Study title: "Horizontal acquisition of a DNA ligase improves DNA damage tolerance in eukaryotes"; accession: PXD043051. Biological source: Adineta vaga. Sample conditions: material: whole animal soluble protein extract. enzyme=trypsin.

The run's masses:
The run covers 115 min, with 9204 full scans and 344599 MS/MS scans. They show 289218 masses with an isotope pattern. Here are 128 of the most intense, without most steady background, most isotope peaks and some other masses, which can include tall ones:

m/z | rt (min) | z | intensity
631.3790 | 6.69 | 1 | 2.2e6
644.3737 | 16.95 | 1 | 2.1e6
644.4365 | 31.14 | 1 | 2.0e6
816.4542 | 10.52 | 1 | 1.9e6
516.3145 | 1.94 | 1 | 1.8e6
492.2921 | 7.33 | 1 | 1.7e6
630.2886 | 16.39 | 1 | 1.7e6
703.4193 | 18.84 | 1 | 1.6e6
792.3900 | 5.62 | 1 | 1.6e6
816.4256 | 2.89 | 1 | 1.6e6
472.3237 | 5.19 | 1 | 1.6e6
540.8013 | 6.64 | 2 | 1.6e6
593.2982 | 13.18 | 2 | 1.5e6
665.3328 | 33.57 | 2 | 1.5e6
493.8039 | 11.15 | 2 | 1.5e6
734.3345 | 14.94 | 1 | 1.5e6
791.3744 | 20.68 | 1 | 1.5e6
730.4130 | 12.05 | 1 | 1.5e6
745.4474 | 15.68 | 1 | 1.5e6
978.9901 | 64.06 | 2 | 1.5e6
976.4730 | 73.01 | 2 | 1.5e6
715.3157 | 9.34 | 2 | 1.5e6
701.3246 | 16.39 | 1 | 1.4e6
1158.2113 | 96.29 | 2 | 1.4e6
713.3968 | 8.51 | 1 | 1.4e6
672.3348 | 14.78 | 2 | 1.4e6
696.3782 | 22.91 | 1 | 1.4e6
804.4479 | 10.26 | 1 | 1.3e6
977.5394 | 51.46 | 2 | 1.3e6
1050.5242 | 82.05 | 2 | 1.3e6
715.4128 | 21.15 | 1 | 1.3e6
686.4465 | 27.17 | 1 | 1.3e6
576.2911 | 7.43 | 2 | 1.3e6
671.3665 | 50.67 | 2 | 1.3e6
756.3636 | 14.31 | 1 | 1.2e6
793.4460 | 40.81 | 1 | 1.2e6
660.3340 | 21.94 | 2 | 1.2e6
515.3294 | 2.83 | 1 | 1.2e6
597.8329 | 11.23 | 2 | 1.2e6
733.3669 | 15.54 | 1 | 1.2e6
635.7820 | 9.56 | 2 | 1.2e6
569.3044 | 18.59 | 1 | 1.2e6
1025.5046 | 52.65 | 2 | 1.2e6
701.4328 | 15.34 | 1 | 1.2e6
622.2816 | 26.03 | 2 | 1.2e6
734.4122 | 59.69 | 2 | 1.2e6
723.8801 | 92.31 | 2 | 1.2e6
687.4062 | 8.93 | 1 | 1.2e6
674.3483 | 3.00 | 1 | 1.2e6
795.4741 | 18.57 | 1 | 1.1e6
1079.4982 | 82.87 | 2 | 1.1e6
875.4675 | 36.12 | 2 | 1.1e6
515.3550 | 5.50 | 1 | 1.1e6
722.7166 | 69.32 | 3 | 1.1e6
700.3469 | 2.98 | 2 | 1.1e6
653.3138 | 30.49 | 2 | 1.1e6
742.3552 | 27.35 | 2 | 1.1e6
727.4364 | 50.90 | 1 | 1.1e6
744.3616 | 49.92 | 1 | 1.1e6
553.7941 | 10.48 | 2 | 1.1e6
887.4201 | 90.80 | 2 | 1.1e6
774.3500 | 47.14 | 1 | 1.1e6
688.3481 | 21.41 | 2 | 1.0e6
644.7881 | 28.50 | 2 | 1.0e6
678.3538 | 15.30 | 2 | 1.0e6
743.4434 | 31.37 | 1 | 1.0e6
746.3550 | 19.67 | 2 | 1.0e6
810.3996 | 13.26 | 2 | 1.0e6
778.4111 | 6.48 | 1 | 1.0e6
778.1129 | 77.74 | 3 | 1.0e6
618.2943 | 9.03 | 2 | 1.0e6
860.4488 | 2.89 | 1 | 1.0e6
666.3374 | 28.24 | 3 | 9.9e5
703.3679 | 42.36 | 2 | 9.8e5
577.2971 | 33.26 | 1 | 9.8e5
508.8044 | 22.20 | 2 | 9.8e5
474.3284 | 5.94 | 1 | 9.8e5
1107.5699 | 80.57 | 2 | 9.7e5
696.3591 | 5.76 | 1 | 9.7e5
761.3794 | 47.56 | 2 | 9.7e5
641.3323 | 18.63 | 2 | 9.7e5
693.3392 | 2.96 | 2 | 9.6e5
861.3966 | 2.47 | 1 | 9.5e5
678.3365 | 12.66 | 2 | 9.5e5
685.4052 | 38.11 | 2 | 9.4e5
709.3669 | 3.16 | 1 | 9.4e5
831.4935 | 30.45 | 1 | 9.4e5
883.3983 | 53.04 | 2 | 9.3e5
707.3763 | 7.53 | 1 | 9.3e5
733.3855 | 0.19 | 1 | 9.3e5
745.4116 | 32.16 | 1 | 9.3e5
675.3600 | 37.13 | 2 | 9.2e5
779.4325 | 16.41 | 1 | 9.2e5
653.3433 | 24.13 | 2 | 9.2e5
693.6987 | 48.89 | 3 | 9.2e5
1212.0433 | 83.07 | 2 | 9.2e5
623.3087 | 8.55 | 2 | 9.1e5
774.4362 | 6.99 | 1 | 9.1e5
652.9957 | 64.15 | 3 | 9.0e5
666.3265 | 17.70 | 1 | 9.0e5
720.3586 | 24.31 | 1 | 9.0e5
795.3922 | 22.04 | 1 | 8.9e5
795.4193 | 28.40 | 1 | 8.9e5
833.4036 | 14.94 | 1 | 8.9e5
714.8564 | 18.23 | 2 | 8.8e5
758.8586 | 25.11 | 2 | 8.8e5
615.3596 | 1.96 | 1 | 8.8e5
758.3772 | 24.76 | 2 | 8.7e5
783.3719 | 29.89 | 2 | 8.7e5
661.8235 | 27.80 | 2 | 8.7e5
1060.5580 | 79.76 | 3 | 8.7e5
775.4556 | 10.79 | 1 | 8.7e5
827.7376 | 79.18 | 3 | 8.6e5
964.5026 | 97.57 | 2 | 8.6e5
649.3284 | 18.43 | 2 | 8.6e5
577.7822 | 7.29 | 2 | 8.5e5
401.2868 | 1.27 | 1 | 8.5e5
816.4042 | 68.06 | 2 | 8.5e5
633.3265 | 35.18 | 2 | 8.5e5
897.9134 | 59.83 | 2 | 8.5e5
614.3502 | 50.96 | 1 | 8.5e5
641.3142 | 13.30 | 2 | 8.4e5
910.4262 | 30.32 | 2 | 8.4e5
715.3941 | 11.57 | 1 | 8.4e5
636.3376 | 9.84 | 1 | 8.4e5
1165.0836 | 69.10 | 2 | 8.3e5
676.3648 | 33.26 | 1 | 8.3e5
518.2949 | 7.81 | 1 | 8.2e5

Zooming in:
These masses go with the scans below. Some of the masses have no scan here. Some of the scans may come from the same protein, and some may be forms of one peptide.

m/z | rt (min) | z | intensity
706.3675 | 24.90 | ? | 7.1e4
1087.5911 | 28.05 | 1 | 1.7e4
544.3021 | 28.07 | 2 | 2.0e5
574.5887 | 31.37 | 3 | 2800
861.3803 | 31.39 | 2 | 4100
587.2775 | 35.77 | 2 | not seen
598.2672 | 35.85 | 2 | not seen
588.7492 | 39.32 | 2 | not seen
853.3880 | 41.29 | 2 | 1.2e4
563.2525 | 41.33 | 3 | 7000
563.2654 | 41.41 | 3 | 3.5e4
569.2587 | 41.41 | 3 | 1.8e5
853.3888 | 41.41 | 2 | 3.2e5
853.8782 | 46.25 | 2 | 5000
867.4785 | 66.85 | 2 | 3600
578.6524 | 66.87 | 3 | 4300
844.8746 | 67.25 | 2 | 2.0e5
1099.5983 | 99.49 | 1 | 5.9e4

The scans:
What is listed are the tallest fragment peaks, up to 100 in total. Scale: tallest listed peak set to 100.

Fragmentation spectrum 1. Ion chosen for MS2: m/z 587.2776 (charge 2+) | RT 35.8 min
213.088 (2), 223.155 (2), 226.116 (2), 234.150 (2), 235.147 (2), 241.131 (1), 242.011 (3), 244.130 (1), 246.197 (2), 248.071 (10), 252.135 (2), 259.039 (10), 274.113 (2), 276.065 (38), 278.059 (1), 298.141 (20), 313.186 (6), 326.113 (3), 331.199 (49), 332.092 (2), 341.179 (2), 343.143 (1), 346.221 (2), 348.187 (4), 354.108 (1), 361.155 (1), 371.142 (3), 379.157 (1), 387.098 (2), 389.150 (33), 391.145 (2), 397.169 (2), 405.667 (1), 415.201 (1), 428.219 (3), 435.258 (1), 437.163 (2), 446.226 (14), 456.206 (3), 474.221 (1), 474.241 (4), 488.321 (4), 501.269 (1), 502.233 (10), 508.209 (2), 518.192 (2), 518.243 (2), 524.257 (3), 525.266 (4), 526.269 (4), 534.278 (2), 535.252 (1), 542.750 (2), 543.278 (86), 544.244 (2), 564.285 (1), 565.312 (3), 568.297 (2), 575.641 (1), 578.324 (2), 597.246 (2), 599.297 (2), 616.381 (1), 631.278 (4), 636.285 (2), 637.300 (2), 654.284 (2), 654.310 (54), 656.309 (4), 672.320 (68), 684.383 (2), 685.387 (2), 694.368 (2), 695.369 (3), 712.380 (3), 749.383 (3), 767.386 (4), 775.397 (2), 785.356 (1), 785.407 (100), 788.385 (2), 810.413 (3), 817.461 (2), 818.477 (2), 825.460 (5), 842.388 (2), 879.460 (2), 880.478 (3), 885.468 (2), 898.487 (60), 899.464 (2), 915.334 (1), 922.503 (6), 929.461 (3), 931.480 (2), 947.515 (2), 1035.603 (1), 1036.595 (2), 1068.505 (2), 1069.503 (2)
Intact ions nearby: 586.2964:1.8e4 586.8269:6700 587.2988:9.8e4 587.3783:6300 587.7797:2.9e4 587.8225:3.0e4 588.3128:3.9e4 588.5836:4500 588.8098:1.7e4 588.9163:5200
Peptide: DC[Carbamidomethyl]LLEPDPSK
Assignment confidence: 99%
From: Myosin heavy chain (EDS130_LOCUS17796, A0A814KYG7, Adineta ricciae)
Marked peaks: 785.407 (y7), 543.278 (y5), 672.320 (y6), 898.487 (y8), 654.310 (y6-H2O), 331.199 (y3), 276.065 (b2), 389.150 (b3), 446.226 (y4), 248.071 (a2), 502.233 (b4), 313.186 (y3-H2O), 474.241 (a4), 631.278 (b5), 525.266 (y5-H2O), 428.219 (y4-H2O), 880.478 (y8-H2O), 371.142 (b3-H2O), 213.088 (internal PD), 361.155 (a3)

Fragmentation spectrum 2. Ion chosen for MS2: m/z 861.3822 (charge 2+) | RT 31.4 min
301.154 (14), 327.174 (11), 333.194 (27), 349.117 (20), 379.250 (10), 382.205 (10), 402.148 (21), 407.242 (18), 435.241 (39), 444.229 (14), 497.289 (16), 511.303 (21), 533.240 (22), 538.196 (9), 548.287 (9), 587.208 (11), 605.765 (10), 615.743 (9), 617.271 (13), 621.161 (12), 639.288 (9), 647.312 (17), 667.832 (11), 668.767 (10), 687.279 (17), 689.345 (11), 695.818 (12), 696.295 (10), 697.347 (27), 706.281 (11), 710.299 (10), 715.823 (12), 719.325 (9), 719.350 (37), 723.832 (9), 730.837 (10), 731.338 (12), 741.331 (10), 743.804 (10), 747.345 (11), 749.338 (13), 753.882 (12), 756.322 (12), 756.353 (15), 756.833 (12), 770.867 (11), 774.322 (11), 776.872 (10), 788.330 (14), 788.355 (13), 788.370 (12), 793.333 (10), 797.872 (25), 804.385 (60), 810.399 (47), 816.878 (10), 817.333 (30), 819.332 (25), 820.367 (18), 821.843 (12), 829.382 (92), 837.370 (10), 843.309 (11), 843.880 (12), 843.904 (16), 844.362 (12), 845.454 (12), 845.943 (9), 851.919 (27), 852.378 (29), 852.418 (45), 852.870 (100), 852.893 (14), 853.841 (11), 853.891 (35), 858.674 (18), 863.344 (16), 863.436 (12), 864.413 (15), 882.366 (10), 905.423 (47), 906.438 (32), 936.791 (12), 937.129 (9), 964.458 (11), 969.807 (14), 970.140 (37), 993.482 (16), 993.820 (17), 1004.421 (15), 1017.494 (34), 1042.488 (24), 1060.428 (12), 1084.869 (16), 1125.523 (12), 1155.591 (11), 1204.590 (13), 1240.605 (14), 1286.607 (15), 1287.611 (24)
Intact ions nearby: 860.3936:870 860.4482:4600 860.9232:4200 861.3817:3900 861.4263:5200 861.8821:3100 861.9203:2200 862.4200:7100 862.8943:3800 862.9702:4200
Peptide: C[Carbamidomethyl]TSAIM[Oxidation]HWGNSQWK
Assignment confidence: 99%
From: Myosin heavy chain (EDS130_LOCUS17796, A0A814KYG7, Adineta ricciae)
Marked peaks: 852.870 (prec-NH3++), 829.382 (prec-CH4SO++), 905.423 (y7), 719.350 (y6), 817.333 (b7), 852.378 (prec-H2O++), 333.194 (y2), 1042.488 (y8), 533.240 (b5), 402.148 (b4-H2O), 349.117 (b3), 788.330 (b13++), 444.229 (y3-NH3), 1125.523 (y9-CH4SO), 731.338 (y12++ isotope), 1060.428 (b9), 730.837 (y12++), 548.287 (y4)

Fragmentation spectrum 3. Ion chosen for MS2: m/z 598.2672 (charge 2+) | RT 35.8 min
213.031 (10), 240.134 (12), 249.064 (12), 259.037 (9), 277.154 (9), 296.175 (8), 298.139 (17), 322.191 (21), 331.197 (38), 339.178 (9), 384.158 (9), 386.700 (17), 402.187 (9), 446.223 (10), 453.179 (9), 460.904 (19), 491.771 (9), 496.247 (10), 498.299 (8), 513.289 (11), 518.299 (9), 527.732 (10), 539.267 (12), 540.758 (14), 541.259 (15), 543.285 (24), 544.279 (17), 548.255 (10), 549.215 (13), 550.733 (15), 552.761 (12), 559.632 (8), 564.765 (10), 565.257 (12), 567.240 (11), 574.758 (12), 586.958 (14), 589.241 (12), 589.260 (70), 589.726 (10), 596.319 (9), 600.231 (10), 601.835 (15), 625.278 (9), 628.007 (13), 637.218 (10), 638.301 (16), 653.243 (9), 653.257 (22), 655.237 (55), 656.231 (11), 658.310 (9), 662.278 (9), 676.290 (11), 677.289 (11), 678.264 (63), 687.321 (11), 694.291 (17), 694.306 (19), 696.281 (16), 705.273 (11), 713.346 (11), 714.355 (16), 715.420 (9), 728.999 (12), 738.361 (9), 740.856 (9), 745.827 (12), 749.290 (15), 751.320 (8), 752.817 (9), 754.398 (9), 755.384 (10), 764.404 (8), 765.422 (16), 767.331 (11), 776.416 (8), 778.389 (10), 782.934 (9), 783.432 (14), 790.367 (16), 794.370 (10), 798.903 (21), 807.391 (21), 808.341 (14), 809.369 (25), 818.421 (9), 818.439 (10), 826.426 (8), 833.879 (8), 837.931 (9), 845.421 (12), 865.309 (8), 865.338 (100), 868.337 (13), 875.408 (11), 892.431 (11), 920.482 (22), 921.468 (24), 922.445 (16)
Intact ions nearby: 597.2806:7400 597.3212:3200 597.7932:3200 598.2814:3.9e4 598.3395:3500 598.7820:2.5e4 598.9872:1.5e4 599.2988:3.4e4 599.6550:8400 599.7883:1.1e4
Compared with scan 1, this peptide measures about 21.98 Da heavier. Shared peaks include that scan's y3, y4 and y5. Moved by the same mass: scan 1's b5 to 653.257, y6 to 694.306, y7 to 807.391, y8 to 920.482.
Peptide: DC[Carbamidomethyl]LLEPDPSK with a sodium ion in place of a proton (+21.982 Da); the site is not settled
Assignment confidence: 90%
From: Myosin heavy chain (EDS130_LOCUS17796, A0A814KYG7, Adineta ricciae)
Marked peaks: 865.338 (b7), 589.260 (prec-H2O++), 331.197 (y3), 543.285 (y5), 653.257 (b5), 920.482 (y8), 807.391 (y7), 694.306 (y6), 790.367 (y7-NH3), 541.259 (y9++ isotope), 540.758 (y9++), 677.289 (y6-NH3), 676.290 (y6-H2O), 446.223 (y4)

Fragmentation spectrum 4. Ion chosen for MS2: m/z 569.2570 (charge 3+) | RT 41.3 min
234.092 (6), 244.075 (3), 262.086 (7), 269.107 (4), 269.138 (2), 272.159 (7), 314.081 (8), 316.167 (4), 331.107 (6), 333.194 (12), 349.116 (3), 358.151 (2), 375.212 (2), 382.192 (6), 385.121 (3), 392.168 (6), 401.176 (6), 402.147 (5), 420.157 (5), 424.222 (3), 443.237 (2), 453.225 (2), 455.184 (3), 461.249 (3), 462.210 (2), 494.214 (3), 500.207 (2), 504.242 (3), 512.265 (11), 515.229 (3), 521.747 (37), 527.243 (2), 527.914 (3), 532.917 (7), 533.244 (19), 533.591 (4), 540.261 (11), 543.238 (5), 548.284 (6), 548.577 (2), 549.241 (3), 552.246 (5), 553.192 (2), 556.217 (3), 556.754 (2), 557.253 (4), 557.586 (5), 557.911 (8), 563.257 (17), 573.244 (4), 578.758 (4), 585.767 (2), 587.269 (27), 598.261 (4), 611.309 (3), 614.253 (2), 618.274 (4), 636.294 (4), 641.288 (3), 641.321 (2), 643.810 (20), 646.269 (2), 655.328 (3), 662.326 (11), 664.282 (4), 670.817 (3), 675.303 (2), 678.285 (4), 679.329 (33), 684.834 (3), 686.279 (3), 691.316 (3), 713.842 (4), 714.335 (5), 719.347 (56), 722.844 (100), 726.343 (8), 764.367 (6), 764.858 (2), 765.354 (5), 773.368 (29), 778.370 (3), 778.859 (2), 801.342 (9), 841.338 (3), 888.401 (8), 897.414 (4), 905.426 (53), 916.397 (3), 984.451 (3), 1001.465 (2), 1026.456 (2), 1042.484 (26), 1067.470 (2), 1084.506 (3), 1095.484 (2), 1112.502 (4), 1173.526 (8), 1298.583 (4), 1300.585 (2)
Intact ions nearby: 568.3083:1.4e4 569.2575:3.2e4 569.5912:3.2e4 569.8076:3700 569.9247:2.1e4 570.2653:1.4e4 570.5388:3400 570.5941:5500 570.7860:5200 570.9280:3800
Relative to scan 2, this peptide measures about 16.00 Da lighter. The peaks in common include that scan's b3, b5, y2, y4, y6, y7 and y8. Moved by the same mass, divided by the ion's charge: that scan's b7 to 801.342, y12++ to 722.844.
Peptide: C[Carbamidomethyl]TSAIMHWGNSQWK
Assignment confidence: 99%
From: Myosin heavy chain (EDS130_LOCUS17796, A0A814KYG7, Adineta ricciae)
Marked peaks: 722.844 (y12++), 719.347 (y6), 905.426 (y7), 521.747 (y8++), 679.329 (y11++), 773.368 (y13++), 587.269 (y9++), 1042.484 (y8), 643.810 (y10++), 533.244 (b5), 563.257 (prec-H2O+++), 333.194 (y2), 662.326 (y5), 801.342 (b7), 1173.526 (y9), 888.401 (y7-NH3), 272.159 (internal SAI), 262.086 (b2), 401.176 (b7++), 382.192 (internal IMH), 548.284 (y4), 234.092 (a2), 764.367 (y13-H2O++), 392.168 (b7-H2O++), 331.107 (b3-H2O), 714.335 (y12-NH3++), 402.147 (b4-H2O), 420.157 (b4), 713.842 (y12-H2O++), 578.758 (y9-NH3++), 664.282 (b6), 269.107 (internal MH), 678.285 (b12-H2O++), 316.167 (y2-NH3), 349.116 (b3), 461.249 (y3), 455.184 (internal MHW), 244.075 (b2-H2O), 515.229 (b5-H2O), 494.214 (b8++), 670.817 (y11-NH3++), 646.269 (b6-H2O), 443.237 (y3-H2O), 614.253 (b11-H2O++), 453.225 (y11+++), 764.858 (y13-NH3++), 358.151 (internal WGN)

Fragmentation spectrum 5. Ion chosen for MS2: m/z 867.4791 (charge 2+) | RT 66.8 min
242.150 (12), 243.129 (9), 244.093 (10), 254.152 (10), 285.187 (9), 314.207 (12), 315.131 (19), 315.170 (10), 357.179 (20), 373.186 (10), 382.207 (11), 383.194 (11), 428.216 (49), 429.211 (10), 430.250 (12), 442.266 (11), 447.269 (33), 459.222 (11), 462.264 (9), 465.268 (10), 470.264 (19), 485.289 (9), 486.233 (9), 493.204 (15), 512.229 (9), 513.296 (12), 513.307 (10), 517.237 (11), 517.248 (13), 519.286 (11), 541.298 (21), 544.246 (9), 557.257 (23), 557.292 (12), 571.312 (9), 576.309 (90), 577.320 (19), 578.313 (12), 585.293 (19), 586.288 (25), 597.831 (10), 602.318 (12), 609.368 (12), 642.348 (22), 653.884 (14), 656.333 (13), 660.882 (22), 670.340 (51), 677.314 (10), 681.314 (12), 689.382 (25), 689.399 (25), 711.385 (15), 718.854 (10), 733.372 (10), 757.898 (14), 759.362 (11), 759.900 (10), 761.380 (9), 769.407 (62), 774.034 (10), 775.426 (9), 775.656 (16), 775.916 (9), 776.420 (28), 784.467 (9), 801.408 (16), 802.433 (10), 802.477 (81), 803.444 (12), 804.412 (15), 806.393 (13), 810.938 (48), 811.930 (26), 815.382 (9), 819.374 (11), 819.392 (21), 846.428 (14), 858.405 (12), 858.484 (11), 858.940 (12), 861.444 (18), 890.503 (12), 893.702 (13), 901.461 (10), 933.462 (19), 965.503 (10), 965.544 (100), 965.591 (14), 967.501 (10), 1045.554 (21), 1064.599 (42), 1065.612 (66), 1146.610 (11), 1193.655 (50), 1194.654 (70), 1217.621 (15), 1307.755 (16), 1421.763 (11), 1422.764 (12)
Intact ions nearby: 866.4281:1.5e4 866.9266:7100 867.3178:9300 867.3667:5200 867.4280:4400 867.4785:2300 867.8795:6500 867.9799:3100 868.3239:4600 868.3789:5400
Peptide: IAGADIEVYLLEK[Carbamidomethyl]SR
Assignment confidence: 70%
From: Myosin heavy chain (EDS130_LOCUS17796, A0A814KYG7, Adineta ricciae), if the peptide is right
Marked peaks: 965.544 (y7), 576.309 (y4), 802.477 (y6), 1194.654 (y9 isotope), 769.407 (b8), 670.340 (b7), 1193.655 (y9), 428.216 (b5), 810.938 (y14++), 1064.599 (y8), 447.269 (y3), 689.399 (y5), 642.348 (a7), 541.298 (b6), 1045.554 (b10), 357.179 (internal GADI), 315.131 (internal AGAD), 711.385 (y11++), 653.884 (y10++), 1422.764 (y11 isotope), 242.150 (b3), 858.484 (prec-H2O++), 519.286 (internal YLLE), 1421.763 (y11), 802.433 (y14-NH3++), 244.093 (internal GAD), 513.307 (a6), 775.426 (y13++), 784.467 (y6-H2O)

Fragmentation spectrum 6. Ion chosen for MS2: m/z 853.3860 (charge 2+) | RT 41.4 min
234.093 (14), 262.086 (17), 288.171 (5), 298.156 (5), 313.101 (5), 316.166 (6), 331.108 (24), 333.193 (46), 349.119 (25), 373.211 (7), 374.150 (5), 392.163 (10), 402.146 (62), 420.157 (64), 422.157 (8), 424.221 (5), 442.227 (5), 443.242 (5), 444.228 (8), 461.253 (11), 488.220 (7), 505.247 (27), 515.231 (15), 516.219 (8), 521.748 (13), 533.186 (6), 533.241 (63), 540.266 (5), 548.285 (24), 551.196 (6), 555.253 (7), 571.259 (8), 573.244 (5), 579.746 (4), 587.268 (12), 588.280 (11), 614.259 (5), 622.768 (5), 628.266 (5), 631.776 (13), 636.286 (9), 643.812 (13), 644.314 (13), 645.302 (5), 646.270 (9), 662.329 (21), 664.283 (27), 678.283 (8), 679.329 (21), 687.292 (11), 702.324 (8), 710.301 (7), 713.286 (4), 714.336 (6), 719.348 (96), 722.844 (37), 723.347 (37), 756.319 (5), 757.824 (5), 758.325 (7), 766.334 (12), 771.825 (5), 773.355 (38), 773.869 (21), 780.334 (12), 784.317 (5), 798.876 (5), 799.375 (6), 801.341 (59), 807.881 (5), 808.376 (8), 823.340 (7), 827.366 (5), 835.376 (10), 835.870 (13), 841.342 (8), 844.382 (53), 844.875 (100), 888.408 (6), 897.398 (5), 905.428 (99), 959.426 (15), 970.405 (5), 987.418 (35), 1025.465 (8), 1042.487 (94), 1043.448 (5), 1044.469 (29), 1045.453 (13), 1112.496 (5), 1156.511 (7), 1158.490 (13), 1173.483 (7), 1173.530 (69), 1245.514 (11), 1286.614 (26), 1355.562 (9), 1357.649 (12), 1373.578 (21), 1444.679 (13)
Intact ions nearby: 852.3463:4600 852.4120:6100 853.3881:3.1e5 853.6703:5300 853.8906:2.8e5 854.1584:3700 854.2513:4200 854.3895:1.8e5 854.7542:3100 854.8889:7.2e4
The same neutral mass as scan 4, in a different charge state and at about the same time. The peaks in common include scan 4's y7, y8, y8++, y9, y9++, y10++, y11++ and y12++.
Peptide: C[Carbamidomethyl]TSAIMHWGNSQWK
Assignment confidence: 99%
From: Myosin heavy chain (EDS130_LOCUS17796, A0A814KYG7, Adineta ricciae)
Marked peaks: 844.875 (prec-NH3++), 905.428 (y7), 719.348 (y6), 1042.487 (y8), 1173.530 (y9), 420.157 (b4), 533.241 (b5), 402.146 (b4-H2O), 801.341 (b7), 844.382 (prec-H2O++), 333.193 (y2), 723.347 (y12++ isotope), 722.844 (y12++), 987.418 (b8), 664.283 (b6), 505.247 (a5), 1286.614 (y10), 349.119 (b3), 331.108 (b3-H2O), 548.285 (y4), 1373.578 (b12), 679.329 (y11++), 662.329 (y5), 262.086 (b2), 515.231 (b5-H2O), 959.426 (a8), 234.093 (a2), 644.314 (y5-H2O), 1444.679 (y12), 1158.490 (b10), 643.812 (y10++), 521.748 (y8++), 587.268 (y9++), 780.334 (b13++), 1357.649 (y11), 687.292 (b12++), 1245.514 (b11), 461.253 (y3), 392.163 (a4), 636.286 (a6), 646.270 (b6-H2O), 1355.562 (b12-H2O), 516.219 (internal NSQW), 1025.465 (y8-NH3), 678.283 (b12-H2O++), 702.324 (y6-NH3), 444.228 (y3-NH3), 373.211 (internal TSAI), 1156.511 (y9-NH3), 714.336 (y12-NH3++), 316.166 (y2-NH3), 888.408 (y7-NH3), 443.242 (y3-H2O), 645.302 (y5-NH3), 614.259 (b11-H2O++), 771.825 (b13-NH3++), 579.746 (b10++)

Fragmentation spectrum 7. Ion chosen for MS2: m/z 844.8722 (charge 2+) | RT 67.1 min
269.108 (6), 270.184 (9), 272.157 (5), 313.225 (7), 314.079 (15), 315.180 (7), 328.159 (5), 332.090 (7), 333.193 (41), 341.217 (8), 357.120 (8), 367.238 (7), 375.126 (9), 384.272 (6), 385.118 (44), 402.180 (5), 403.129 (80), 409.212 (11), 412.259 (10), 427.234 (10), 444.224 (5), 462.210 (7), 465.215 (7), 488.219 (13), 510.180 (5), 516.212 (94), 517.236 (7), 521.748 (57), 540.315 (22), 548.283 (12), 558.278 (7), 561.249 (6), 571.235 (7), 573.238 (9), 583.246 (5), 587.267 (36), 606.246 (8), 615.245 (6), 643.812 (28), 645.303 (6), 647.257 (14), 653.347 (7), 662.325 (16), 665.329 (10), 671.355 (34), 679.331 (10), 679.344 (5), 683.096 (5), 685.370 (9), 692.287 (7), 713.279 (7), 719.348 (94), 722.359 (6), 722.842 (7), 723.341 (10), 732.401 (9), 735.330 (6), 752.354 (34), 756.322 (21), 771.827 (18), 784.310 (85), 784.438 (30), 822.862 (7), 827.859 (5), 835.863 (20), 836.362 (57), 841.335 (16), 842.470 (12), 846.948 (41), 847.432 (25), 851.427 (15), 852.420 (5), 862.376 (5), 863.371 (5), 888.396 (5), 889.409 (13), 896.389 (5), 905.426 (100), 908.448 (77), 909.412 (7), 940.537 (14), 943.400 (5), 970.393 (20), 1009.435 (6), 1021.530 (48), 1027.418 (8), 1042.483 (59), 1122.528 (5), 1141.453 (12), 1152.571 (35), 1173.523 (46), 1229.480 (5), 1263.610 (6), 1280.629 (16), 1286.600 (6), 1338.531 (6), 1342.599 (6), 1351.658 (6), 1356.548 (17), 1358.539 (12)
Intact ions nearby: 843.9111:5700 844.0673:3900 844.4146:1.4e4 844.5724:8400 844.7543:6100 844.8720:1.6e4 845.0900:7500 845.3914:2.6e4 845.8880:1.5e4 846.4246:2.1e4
Compared with scan 4, the neutral mass is about 17.02 Da lighter. Shared peaks include that scan's y7, y8, y8++, y9, y9++, y10++, y11++ and y12++. Shifted by that mass: that scan's b3 to 332.090, b4 to 403.129, b5 to 516.212, b6 to 647.257, b7 to 784.310.
Peptide: C[Pyro-carbamidomethyl]TSAIMHWGNSQWK
Assignment confidence: 75%
From: Myosin heavy chain (EDS130_LOCUS17796, A0A814KYG7, Adineta ricciae), if the peptide is right
Marked peaks: 905.426 (y7), 719.348 (y6), 516.212 (b5), 784.310 (b7), 403.129 (b4), 1042.483 (y8), 836.362 (prec-NH3++), 521.748 (y8++), 1173.523 (y9), 385.118 (b4-H2O), 333.193 (y2), 587.267 (y9++), 643.812 (y10++), 756.322 (a7), 835.863 (prec-H2O++), 970.393 (b8), 771.827 (b13++), 1356.548 (b12), 662.325 (y5), 314.079 (b3-H2O), 647.257 (b6), 488.219 (a5), 548.283 (y4), 1141.453 (b10), 723.341 (y12++ isotope), 679.331 (y11++), 1027.418 (b9), 315.180 (y2-H2O), 571.235 (b10++), 332.090 (b3), 722.842 (y12++), 645.303 (y5-NH3), 269.108 (internal MH), 1338.531 (b12-H2O), 1286.600 (y10), 888.396 (y7-NH3), 402.180 (internal SQW), 444.224 (y3-NH3)

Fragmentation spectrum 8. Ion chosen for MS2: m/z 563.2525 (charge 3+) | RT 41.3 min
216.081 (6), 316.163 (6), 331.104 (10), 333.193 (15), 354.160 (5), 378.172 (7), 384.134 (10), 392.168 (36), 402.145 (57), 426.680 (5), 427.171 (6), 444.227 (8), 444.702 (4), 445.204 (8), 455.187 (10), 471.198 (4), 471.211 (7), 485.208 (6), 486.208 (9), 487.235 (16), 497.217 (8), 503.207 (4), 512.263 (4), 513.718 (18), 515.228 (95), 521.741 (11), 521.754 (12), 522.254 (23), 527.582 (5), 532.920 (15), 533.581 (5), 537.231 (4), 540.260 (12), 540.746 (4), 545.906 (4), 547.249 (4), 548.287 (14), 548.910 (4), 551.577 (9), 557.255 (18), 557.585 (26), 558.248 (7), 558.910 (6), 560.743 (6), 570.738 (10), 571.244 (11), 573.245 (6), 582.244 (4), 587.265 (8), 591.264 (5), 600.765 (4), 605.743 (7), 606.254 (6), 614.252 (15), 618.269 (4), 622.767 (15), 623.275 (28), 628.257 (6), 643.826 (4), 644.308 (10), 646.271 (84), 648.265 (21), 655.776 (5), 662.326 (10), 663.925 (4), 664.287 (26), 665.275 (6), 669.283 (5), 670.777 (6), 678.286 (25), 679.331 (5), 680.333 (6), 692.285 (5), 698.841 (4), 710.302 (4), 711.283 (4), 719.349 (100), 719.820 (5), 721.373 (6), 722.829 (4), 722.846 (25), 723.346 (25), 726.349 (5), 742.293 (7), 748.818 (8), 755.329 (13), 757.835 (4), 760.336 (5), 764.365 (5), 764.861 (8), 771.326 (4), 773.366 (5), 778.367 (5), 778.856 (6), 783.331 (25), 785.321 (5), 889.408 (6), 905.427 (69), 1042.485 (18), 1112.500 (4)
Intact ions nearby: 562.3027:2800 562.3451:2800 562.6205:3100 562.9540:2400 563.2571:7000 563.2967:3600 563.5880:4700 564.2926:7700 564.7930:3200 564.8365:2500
Compared with scan 4, the neutral mass is about 18.01 Da lighter. Recurring here: that scan's y5, y6, y7, y8, y8++, y9++, y11++ and y12++. Shifted by that mass: that scan's b3 to 331.104, b4 to 402.145, b5 to 515.228, b6 to 646.271, b7 to 783.331.
Peptide: C[Carbamidomethyl]T[Dehydrated]SAIMHWGNSQWK
Assignment confidence: 85%
From: Myosin heavy chain (EDS130_LOCUS17796, A0A814KYG7, Adineta ricciae)
Marked peaks: 719.349 (y6), 515.228 (b5), 646.271 (b6), 905.427 (y7), 402.145 (b4), 392.168 (b7++), 557.585 (prec-NH3+++), 783.331 (b7), 723.346 (y12++ isotope), 722.846 (y12++), 678.286 (b12++), 557.255 (prec-H2O+++), 513.718 (b9++), 1042.485 (y8), 487.235 (a5), 614.252 (b11++), 333.193 (y2), 548.287 (y4), 755.329 (a7), 521.741 (y8++), 571.244 (b10++ isotope), 455.187 (internal MHW), 570.738 (b10++), 331.104 (b3), 662.326 (y5), 384.134 (b4-H2O), 644.308 (y5-H2O), 497.217 (b5-H2O), 444.227 (y3-NH3), 587.265 (y9++), 764.861 (y13++ isotope), 605.743 (b11-NH3++), 216.081 (a2), 485.208 (b8++), 316.163 (y2-NH3), 628.257 (b6-H2O), 679.331 (y11++), 764.365 (y13++), 669.283 (b12-H2O++), 771.326 (b13++), 444.702 (y7-NH3++)

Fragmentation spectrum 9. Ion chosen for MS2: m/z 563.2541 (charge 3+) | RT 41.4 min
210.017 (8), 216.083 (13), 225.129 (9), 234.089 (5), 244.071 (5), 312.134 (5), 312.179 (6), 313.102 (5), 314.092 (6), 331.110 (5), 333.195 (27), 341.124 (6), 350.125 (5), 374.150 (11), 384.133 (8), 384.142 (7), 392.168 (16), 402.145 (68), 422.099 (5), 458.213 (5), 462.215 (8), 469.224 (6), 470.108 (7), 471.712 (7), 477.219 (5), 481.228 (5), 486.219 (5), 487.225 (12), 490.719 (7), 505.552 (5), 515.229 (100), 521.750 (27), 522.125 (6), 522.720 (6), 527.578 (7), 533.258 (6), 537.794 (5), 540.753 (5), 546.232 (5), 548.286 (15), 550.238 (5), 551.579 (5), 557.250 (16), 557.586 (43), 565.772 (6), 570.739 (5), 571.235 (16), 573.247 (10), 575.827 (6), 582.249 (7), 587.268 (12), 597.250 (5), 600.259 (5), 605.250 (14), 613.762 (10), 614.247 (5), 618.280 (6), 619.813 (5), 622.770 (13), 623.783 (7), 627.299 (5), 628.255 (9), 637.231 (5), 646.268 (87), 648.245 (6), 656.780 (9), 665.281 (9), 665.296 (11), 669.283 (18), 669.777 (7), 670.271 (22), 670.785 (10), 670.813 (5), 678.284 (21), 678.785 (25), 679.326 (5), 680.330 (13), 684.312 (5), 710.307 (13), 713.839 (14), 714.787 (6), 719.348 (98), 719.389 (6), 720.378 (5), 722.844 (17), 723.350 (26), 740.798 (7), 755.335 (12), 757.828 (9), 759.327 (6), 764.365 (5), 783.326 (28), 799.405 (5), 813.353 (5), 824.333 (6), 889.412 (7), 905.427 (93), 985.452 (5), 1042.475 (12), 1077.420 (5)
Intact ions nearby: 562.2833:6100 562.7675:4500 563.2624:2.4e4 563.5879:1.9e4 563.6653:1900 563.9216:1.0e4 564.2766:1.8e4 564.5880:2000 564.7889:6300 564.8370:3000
Same precursor as scan 8 and at about the same time. The peaks in common include scan 8's y6, y7, y8, y8++, y9++, y11++, y12++ and y13++.
Peptide: C[Carbamidomethyl]T[Dehydrated]SAIMHWGNSQWK
Assignment confidence: 55%
Could also be: C[Carbamidomethyl]TS[Dehydrated]AIMHWGNSQWK (confidence 35%)
Too few site-determining ions to place the modification firmly.
From: Myosin heavy chain (EDS130_LOCUS17796, A0A814KYG7, Adineta ricciae)
Marked peaks for the leading candidate: 515.229 (b5), 719.348 (y6), 905.427 (y7), 646.268 (b6), 402.145 (b4), 557.586 (prec-NH3+++), 783.326 (b7), 521.750 (y8++), 333.195 (y2), 723.350 (y12++ isotope), 678.785 (b12++ isotope), 678.284 (b12++), 669.283 (b12-H2O++), 722.844 (y12++), 557.250 (prec-H2O+++), 392.168 (b7++), 548.286 (y4), 713.839 (y12-H2O++), 605.250 (b11-H2O++), 216.083 (a2), 755.335 (a7), 587.268 (y9++), 1042.475 (y8), 374.150 (a4), 628.255 (b6-H2O), 384.133 (b4-H2O), 669.777 (b12-NH3++), 244.071 (b2), 679.326 (y11++), 614.247 (b11++), 670.813 (y11-NH3++), 764.365 (y13++), 570.739 (b10++), 313.102 (b3-H2O), 331.110 (b3)

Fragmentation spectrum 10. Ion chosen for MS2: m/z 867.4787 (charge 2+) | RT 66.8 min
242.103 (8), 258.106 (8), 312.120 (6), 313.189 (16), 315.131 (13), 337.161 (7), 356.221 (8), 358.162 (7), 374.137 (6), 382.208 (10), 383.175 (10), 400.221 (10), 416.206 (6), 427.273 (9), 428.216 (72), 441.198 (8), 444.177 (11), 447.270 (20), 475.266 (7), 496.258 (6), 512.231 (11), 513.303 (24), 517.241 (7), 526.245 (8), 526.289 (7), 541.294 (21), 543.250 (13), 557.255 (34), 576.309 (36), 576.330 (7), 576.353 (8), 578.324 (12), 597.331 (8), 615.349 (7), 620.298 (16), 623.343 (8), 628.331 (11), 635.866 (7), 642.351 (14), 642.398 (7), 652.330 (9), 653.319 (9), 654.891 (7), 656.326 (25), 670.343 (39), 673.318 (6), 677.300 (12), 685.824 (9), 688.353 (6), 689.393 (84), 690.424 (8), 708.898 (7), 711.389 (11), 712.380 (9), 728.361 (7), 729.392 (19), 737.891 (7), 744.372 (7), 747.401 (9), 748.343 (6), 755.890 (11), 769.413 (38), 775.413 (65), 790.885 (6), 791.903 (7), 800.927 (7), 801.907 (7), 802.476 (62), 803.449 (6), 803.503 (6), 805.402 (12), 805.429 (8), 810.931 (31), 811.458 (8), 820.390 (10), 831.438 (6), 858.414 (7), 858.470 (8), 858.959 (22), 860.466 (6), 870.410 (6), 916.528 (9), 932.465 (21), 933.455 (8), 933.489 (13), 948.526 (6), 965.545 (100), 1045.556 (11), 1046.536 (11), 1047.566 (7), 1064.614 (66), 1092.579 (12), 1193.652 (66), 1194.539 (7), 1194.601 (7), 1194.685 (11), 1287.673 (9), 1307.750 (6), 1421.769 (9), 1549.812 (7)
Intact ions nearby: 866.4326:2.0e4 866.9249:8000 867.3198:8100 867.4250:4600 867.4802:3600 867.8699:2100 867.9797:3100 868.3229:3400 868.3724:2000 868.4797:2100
Peptide: IAGADIEVYLLEK[Carbamidomethyl]SR
Assignment confidence: 70%
From: Myosin heavy chain (EDS130_LOCUS17796, A0A814KYG7, Adineta ricciae), if the peptide is right
Marked peaks: 965.545 (y7), 689.393 (y5), 428.216 (b5), 1064.614 (y8), 1193.652 (y9), 775.413 (y13++), 802.476 (y6), 670.343 (b7), 769.413 (b8), 576.309 (y4), 810.931 (y14++), 513.303 (a6), 858.959 (prec-NH3++), 932.465 (b9), 541.294 (b6), 447.270 (y3), 313.189 (b4), 315.131 (internal AGAD), 711.389 (y11++), 1045.556 (b10), 400.221 (a5), 1421.769 (y11), 1287.673 (b12), 652.330 (b7-H2O), 858.470 (prec-H2O++), 597.331 (y9++), 1047.566 (y8-NH3), 737.891 (y12-H2O++), 1549.812 (y13), 358.162 (internal DIE), 948.526 (y7-NH3)

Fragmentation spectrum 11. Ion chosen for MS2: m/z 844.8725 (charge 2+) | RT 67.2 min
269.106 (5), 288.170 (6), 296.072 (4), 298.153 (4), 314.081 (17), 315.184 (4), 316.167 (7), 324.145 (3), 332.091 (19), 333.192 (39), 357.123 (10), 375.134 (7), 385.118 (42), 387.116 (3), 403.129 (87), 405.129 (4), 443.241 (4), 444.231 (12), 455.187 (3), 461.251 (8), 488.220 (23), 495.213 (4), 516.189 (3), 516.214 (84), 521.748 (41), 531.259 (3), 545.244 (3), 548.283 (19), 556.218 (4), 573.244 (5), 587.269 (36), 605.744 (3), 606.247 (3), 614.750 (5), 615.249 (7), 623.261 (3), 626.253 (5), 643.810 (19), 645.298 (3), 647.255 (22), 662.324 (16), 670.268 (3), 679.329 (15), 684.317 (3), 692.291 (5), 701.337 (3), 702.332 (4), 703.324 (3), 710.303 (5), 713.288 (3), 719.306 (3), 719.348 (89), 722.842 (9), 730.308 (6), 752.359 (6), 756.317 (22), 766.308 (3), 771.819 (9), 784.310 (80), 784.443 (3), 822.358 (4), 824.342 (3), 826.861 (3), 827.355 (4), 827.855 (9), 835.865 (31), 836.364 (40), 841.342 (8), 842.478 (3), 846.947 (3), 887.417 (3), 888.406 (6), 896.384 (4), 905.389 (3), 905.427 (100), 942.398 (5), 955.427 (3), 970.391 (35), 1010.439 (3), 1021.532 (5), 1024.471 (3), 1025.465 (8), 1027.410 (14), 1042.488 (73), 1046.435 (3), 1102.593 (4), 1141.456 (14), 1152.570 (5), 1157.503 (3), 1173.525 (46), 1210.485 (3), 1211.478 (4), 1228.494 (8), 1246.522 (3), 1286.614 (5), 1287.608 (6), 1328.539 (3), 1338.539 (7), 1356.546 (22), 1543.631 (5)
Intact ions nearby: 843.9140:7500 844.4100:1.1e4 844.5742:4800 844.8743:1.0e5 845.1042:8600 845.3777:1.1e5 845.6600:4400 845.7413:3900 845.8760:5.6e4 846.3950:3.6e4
Compared with scan 4, this peptide measures about 17.02 Da lighter. The peaks in common include that scan's y7, y8, y8++, y9, y9++, y10++, y11++ and y12++. Moved by the same mass: scan 4's b3 to 332.091, b4 to 403.129, b5 to 516.214, b6 to 647.255, b7 to 784.310.
Peptide: C[Pyro-carbamidomethyl]TSAIMHWGNSQWK
Assignment confidence: 75%
From: Myosin heavy chain (EDS130_LOCUS17796, A0A814KYG7, Adineta ricciae), if the peptide is right
Marked peaks: 905.427 (y7), 719.348 (y6), 403.129 (b4), 516.214 (b5), 784.310 (b7), 1042.488 (y8), 1173.525 (y9), 385.118 (b4-H2O), 521.748 (y8++), 836.364 (prec-NH3++), 333.192 (y2), 587.269 (y9++), 970.391 (b8), 835.865 (prec-H2O++), 488.220 (a5), 1356.546 (b12), 756.317 (a7), 647.255 (b6), 332.091 (b3), 548.283 (y4), 643.810 (y10++), 314.081 (b3-H2O), 662.324 (y5), 679.329 (y11++), 1141.456 (b10), 1027.410 (b9), 722.842 (y12++), 771.819 (b13++), 1025.465 (y8-NH3), 1228.494 (b11), 461.251 (y3), 316.167 (y2-NH3), 1338.539 (b12-H2O), 375.134 (a4), 615.249 (b11++ isotope), 1287.608 (y10 isotope), 888.406 (y7-NH3), 614.750 (b11++), 942.398 (a8), 1286.614 (y10), 269.106 (internal MH), 315.184 (y2-H2O), 443.241 (y3-H2O), 495.213 (internal HWGN), 645.298 (y5-NH3), 455.187 (internal MHW), 1210.485 (b11-H2O), 766.308 (b7-H2O), 606.247 (b11-H2O++ isotope), 605.744 (b11-H2O++), 701.337 (y6-H2O), 887.417 (y7-H2O), 670.268 (b12-NH3++), 1024.471 (y8-H2O), 531.259 (y4-NH3), 324.145 (internal HW)

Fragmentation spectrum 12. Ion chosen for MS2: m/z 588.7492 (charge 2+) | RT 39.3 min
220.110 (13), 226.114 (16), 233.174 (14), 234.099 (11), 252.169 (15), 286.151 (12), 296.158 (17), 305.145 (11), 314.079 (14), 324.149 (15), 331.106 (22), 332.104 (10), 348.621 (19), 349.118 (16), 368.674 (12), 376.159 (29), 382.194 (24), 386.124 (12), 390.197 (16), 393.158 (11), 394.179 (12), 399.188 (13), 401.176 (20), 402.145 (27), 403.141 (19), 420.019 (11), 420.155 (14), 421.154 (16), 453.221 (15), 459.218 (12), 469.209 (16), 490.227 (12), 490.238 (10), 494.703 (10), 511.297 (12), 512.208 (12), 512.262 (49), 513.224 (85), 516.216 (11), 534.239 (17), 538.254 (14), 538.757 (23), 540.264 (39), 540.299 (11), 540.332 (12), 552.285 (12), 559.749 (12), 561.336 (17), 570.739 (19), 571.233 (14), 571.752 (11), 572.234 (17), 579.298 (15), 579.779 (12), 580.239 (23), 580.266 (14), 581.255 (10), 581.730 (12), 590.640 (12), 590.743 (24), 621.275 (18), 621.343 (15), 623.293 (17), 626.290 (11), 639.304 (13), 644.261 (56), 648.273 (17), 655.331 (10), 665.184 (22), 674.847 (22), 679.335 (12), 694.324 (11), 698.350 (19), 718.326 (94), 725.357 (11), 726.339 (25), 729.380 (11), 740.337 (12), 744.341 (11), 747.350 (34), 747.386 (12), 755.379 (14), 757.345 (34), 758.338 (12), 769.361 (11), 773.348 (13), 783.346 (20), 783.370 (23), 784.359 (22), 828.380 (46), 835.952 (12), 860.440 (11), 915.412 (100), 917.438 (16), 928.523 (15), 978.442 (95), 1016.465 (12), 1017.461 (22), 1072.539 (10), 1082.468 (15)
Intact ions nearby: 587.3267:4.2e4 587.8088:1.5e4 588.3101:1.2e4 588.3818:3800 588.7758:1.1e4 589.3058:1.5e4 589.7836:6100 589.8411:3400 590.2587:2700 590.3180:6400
Against scan 4, the neutral mass is about 529.27 Da lighter. Recurring here: that scan's b3, b4 and b7++. Shifted by that mass: that scan's y7 to 376.159 (y3 here), y8 to 513.224 (y4 here), y9 to 644.261 (y5 here).
Peptide: C[Carbamidomethyl]TSAIMHWGN
Assignment confidence: 99%
From: Myosin heavy chain (EDS130_LOCUS17796, A0A814KYG7, Adineta ricciae)
Marked peaks: 915.412 (y8), 513.224 (y4), 644.261 (y5), 828.380 (y7), 757.345 (y6), 376.159 (y3), 402.145 (b4-H2O), 382.194 (internal IMH), 580.239 (prec-NH3++), 331.106 (b3-H2O), 401.176 (b7++), 349.118 (b3), 420.155 (b4), 512.208 (internal MHWG), 1016.465 (y9)

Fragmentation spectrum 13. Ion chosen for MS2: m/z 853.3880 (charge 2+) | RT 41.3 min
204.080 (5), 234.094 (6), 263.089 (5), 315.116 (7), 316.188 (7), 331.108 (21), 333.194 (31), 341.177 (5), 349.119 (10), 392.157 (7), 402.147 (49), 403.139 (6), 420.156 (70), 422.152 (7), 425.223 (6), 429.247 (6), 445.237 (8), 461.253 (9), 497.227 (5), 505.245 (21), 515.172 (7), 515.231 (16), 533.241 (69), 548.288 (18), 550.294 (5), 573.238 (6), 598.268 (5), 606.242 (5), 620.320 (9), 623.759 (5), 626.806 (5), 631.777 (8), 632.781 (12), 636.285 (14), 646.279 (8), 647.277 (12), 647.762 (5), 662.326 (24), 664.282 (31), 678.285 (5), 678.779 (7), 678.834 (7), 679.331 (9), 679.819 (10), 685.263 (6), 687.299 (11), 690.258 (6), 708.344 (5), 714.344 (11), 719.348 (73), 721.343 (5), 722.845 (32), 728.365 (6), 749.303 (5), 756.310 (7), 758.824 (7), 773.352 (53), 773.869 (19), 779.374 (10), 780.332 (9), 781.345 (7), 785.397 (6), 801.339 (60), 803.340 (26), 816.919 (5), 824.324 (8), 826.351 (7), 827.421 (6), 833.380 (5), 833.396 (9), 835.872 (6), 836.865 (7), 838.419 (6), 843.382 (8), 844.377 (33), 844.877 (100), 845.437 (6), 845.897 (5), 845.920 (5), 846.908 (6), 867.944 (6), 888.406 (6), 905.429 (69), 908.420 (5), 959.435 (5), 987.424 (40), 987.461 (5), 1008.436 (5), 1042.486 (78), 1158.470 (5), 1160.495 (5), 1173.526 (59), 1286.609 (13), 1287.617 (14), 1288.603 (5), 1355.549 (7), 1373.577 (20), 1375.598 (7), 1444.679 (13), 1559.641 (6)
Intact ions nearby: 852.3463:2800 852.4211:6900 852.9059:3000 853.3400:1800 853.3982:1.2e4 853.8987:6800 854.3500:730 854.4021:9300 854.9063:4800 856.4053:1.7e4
The same precursor as scan 6 and at about the same time. Recurring here: scan 6's y6, y7, y8, y9, y10, y11++, y12 and y12++.
Peptide: C[Carbamidomethyl]TSAIMHWGNSQWK
Assignment confidence: 99%
From: Myosin heavy chain (EDS130_LOCUS17796, A0A814KYG7, Adineta ricciae)
Marked peaks: 844.877 (prec-NH3++), 1042.486 (y8), 719.348 (y6), 420.156 (b4), 533.241 (b5), 905.429 (y7), 801.339 (b7), 1173.526 (y9), 402.147 (b4-H2O), 987.424 (b8), 844.377 (prec-H2O++), 722.845 (y12++), 664.282 (b6), 333.194 (y2), 662.326 (y5), 331.108 (b3-H2O), 505.245 (a5), 1373.577 (b12), 548.288 (y4), 515.231 (b5-H2O), 636.285 (a6), 1287.617 (y10 isotope), 1444.679 (y12), 1286.609 (y10), 687.299 (b12++), 349.119 (b3), 461.253 (y3), 780.332 (b13++), 679.331 (y11++), 646.279 (b6-H2O), 1355.549 (b12-H2O), 678.779 (b12-NH3++), 234.094 (a2), 1559.641 (b13), 888.406 (y7-NH3), 678.285 (b12-H2O++), 1158.470 (b10)

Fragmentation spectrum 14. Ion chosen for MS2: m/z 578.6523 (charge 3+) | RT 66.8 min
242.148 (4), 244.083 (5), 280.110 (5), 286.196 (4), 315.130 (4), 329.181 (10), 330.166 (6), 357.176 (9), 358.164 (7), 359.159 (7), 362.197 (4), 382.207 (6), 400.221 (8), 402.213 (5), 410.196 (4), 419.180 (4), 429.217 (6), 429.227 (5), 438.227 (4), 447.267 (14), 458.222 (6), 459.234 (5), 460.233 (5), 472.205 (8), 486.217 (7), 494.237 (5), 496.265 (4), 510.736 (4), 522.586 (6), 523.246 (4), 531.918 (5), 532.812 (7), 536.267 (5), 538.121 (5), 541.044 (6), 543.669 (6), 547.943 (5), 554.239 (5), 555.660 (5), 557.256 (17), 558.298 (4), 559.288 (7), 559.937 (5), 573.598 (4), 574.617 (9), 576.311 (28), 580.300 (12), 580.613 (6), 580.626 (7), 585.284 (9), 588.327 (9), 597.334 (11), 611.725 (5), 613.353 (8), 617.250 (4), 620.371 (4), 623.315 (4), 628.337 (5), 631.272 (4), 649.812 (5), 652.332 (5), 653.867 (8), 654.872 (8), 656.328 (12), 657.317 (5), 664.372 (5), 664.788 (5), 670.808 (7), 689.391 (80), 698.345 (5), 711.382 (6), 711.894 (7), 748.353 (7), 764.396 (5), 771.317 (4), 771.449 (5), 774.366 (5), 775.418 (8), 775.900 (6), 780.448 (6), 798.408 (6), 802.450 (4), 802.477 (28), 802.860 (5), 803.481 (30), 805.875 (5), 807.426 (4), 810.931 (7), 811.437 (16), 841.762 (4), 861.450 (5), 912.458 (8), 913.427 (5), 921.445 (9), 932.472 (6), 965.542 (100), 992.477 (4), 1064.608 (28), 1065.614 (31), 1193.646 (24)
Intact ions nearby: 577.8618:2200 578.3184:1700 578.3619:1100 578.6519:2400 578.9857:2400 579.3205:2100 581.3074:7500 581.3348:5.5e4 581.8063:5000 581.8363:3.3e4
Peptide: IAGADIEVYLLEK[Carbamidomethyl]SR
Assignment confidence: 70%
From: Myosin heavy chain (EDS130_LOCUS17796, A0A814KYG7, Adineta ricciae), if the peptide is right
Marked peaks: 965.542 (y7), 689.391 (y5), 1065.614 (y8 isotope), 1064.608 (y8), 802.477 (y6), 576.311 (y4), 1193.646 (y9), 447.267 (y3), 597.334 (y9++), 357.176 (internal GADI), 588.327 (y9-H2O++), 775.418 (y13++), 653.867 (y10++), 559.288 (y4-NH3), 532.812 (y8++), 810.931 (y14++), 711.382 (y11++), 932.472 (b9), 652.332 (b7-H2O), 410.196 (b5-H2O), 242.148 (b3), 315.130 (internal AGAD), 558.298 (y4-H2O)

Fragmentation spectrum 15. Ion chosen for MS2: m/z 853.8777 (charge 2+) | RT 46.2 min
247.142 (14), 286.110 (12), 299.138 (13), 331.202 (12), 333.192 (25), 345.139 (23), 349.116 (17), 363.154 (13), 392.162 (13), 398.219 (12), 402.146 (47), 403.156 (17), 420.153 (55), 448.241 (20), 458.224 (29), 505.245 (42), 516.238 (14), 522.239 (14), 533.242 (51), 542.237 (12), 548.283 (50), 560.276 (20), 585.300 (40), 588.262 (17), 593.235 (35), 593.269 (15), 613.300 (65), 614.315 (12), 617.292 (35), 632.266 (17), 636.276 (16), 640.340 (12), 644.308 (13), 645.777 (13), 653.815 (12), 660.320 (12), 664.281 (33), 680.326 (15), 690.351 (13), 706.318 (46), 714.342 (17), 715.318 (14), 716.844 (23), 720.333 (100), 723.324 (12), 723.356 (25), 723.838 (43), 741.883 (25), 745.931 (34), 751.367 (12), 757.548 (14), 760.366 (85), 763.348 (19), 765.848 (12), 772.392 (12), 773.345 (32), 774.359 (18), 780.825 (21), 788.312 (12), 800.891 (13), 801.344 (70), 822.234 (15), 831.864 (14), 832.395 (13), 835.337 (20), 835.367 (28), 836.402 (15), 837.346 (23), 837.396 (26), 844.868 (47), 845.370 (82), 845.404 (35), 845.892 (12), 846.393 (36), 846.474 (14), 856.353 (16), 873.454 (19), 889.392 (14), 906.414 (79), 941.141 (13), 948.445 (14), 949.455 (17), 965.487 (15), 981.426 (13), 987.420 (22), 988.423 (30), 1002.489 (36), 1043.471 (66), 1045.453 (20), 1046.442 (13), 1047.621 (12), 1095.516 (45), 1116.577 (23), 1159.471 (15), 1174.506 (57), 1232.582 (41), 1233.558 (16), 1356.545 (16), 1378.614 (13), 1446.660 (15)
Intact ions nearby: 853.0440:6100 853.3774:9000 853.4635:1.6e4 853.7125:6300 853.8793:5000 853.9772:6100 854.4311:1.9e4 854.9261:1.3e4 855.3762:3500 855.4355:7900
Compared with scan 13, the neutral mass is about 0.98 Da heavier. The peaks in common include that scan's b3, b4, b5, b6, b7, b8, y2 and y4. Moved by the same mass, divided by the ion's charge: scan 13's b10 to 1159.471, b13++ to 780.825, y6 to 720.333, y7 to 906.414, y8 to 1043.471.
Peptide: C[Carbamidomethyl]TSAIMHWGN[Deamidated]SQWK
Assignment confidence: 98%
From: Myosin heavy chain (EDS130_LOCUS17796, A0A814KYG7, Adineta ricciae)
Marked peaks: 720.333 (y6), 845.370 (prec-NH3++), 906.414 (y7), 801.344 (b7), 1043.471 (y8), 1174.506 (y9), 420.153 (b4), 533.242 (b5), 548.283 (y4), 844.868 (prec-H2O++), 402.146 (b4-H2O), 505.245 (a5), 664.281 (b6), 773.345 (a7), 333.192 (y2), 987.420 (b8), 780.825 (b13++), 349.116 (b3), 714.342 (y12-H2O++), 1356.545 (b12-H2O), 1159.471 (b10), 522.239 (y8++), 889.392 (y7-NH3), 392.162 (b7-H2O++), 644.308 (y10++)

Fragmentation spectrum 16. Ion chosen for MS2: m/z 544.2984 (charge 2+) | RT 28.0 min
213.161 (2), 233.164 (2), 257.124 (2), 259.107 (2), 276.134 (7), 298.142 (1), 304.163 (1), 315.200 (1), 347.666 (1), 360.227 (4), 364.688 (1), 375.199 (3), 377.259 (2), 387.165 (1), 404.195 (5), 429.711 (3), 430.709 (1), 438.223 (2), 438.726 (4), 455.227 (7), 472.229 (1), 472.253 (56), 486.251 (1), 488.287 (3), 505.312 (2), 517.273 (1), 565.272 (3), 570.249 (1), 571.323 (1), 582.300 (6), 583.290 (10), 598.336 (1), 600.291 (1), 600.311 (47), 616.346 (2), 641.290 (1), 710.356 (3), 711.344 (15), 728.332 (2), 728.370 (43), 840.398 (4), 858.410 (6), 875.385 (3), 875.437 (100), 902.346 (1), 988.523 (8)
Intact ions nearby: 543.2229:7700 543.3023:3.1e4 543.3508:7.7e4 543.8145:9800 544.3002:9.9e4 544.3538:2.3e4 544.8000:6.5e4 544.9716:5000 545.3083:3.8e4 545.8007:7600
Peptide: VIFQQPAER
Assignment confidence: 99%
From: Myosin heavy chain (EDS130_LOCUS17796, A0A814KYG7, Adineta ricciae)
Marked peaks: 875.437 (y7), 472.253 (y4), 600.311 (y5), 728.370 (y6), 711.344 (y6-NH3), 583.290 (y5-NH3), 988.523 (y8), 455.227 (y4-NH3), 276.134 (internal FQ), 858.410 (y7-NH3), 582.300 (y5-H2O), 404.195 (internal FQQ), 360.227 (b3), 488.287 (b4), 429.711 (y7-NH3++), 710.356 (y6-H2O), 375.199 (y3), 616.346 (b5), 438.223 (y7++), 213.161 (b2), 257.124 (internal QQ), 304.163 (y2), 486.251 (y8-NH3++), 298.142 (internal PAE), 598.336 (b5-H2O), 364.688 (y6++)

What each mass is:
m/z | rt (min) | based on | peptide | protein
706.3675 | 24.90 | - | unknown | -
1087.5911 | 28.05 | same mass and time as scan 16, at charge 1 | VIFQQPAER | Myosin heavy chain (A0A814KYG7)
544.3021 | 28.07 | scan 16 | VIFQQPAER | Myosin heavy chain (A0A814KYG7)
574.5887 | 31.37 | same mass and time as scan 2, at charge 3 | C[Carbamidomethyl]TSAIM[Oxidation]HWGNSQWK | Myosin heavy chain (A0A814KYG7)
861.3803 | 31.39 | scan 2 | C[Carbamidomethyl]TSAIM[Oxidation]HWGNSQWK | Myosin heavy chain (A0A814KYG7)
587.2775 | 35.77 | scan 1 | DC[Carbamidomethyl]LLEPDPSK | Myosin heavy chain (A0A814KYG7)
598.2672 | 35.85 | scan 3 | DC[Carbamidomethyl]LLEPDPSK with a sodium ion in place of a proton (+21.982 Da) (unlocalised) | Myosin heavy chain (A0A814KYG7)
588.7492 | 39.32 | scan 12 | C[Carbamidomethyl]TSAIMHWGN | Myosin heavy chain (A0A814KYG7)
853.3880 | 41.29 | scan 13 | C[Carbamidomethyl]TSAIMHWGNSQWK | Myosin heavy chain (A0A814KYG7)
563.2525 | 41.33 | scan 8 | C[Carbamidomethyl]T[Dehydrated]SAIMHWGNSQWK | Myosin heavy chain (A0A814KYG7)
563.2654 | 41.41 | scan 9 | C[Carbamidomethyl]T[Dehydrated]SAIMHWGNSQWK (site uncertain) | Myosin heavy chain (A0A814KYG7)
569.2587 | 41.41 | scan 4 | C[Carbamidomethyl]TSAIMHWGNSQWK | Myosin heavy chain (A0A814KYG7)
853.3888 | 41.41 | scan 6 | C[Carbamidomethyl]TSAIMHWGNSQWK | Myosin heavy chain (A0A814KYG7)
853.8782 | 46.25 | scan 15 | C[Carbamidomethyl]TSAIMHWGN[Deamidated]SQWK | Myosin heavy chain (A0A814KYG7)
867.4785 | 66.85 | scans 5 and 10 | IAGADIEVYLLEK[Carbamidomethyl]SR (uncertain) | Myosin heavy chain (A0A814KYG7), if the peptide is right
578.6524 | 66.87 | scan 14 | IAGADIEVYLLEK[Carbamidomethyl]SR (uncertain) | Myosin heavy chain (A0A814KYG7), if the peptide is right
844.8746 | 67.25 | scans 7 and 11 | C[Pyro-carbamidomethyl]TSAIMHWGNSQWK (uncertain) | Myosin heavy chain (A0A814KYG7), if the peptide is right
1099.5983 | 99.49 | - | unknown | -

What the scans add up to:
- Scans 1, 2, 3, 4, 6, 8, 9, 12, 13, 15 and 16: 4 peptides of Myosin heavy chain (EDS130_LOCUS17796, A0A814KYG7, Adineta ricciae). These scans cover residues 280-288, 307-316 and 359-372 of its 2309 residues. Scans 5, 7, 10, 11 and 14 may belong here too.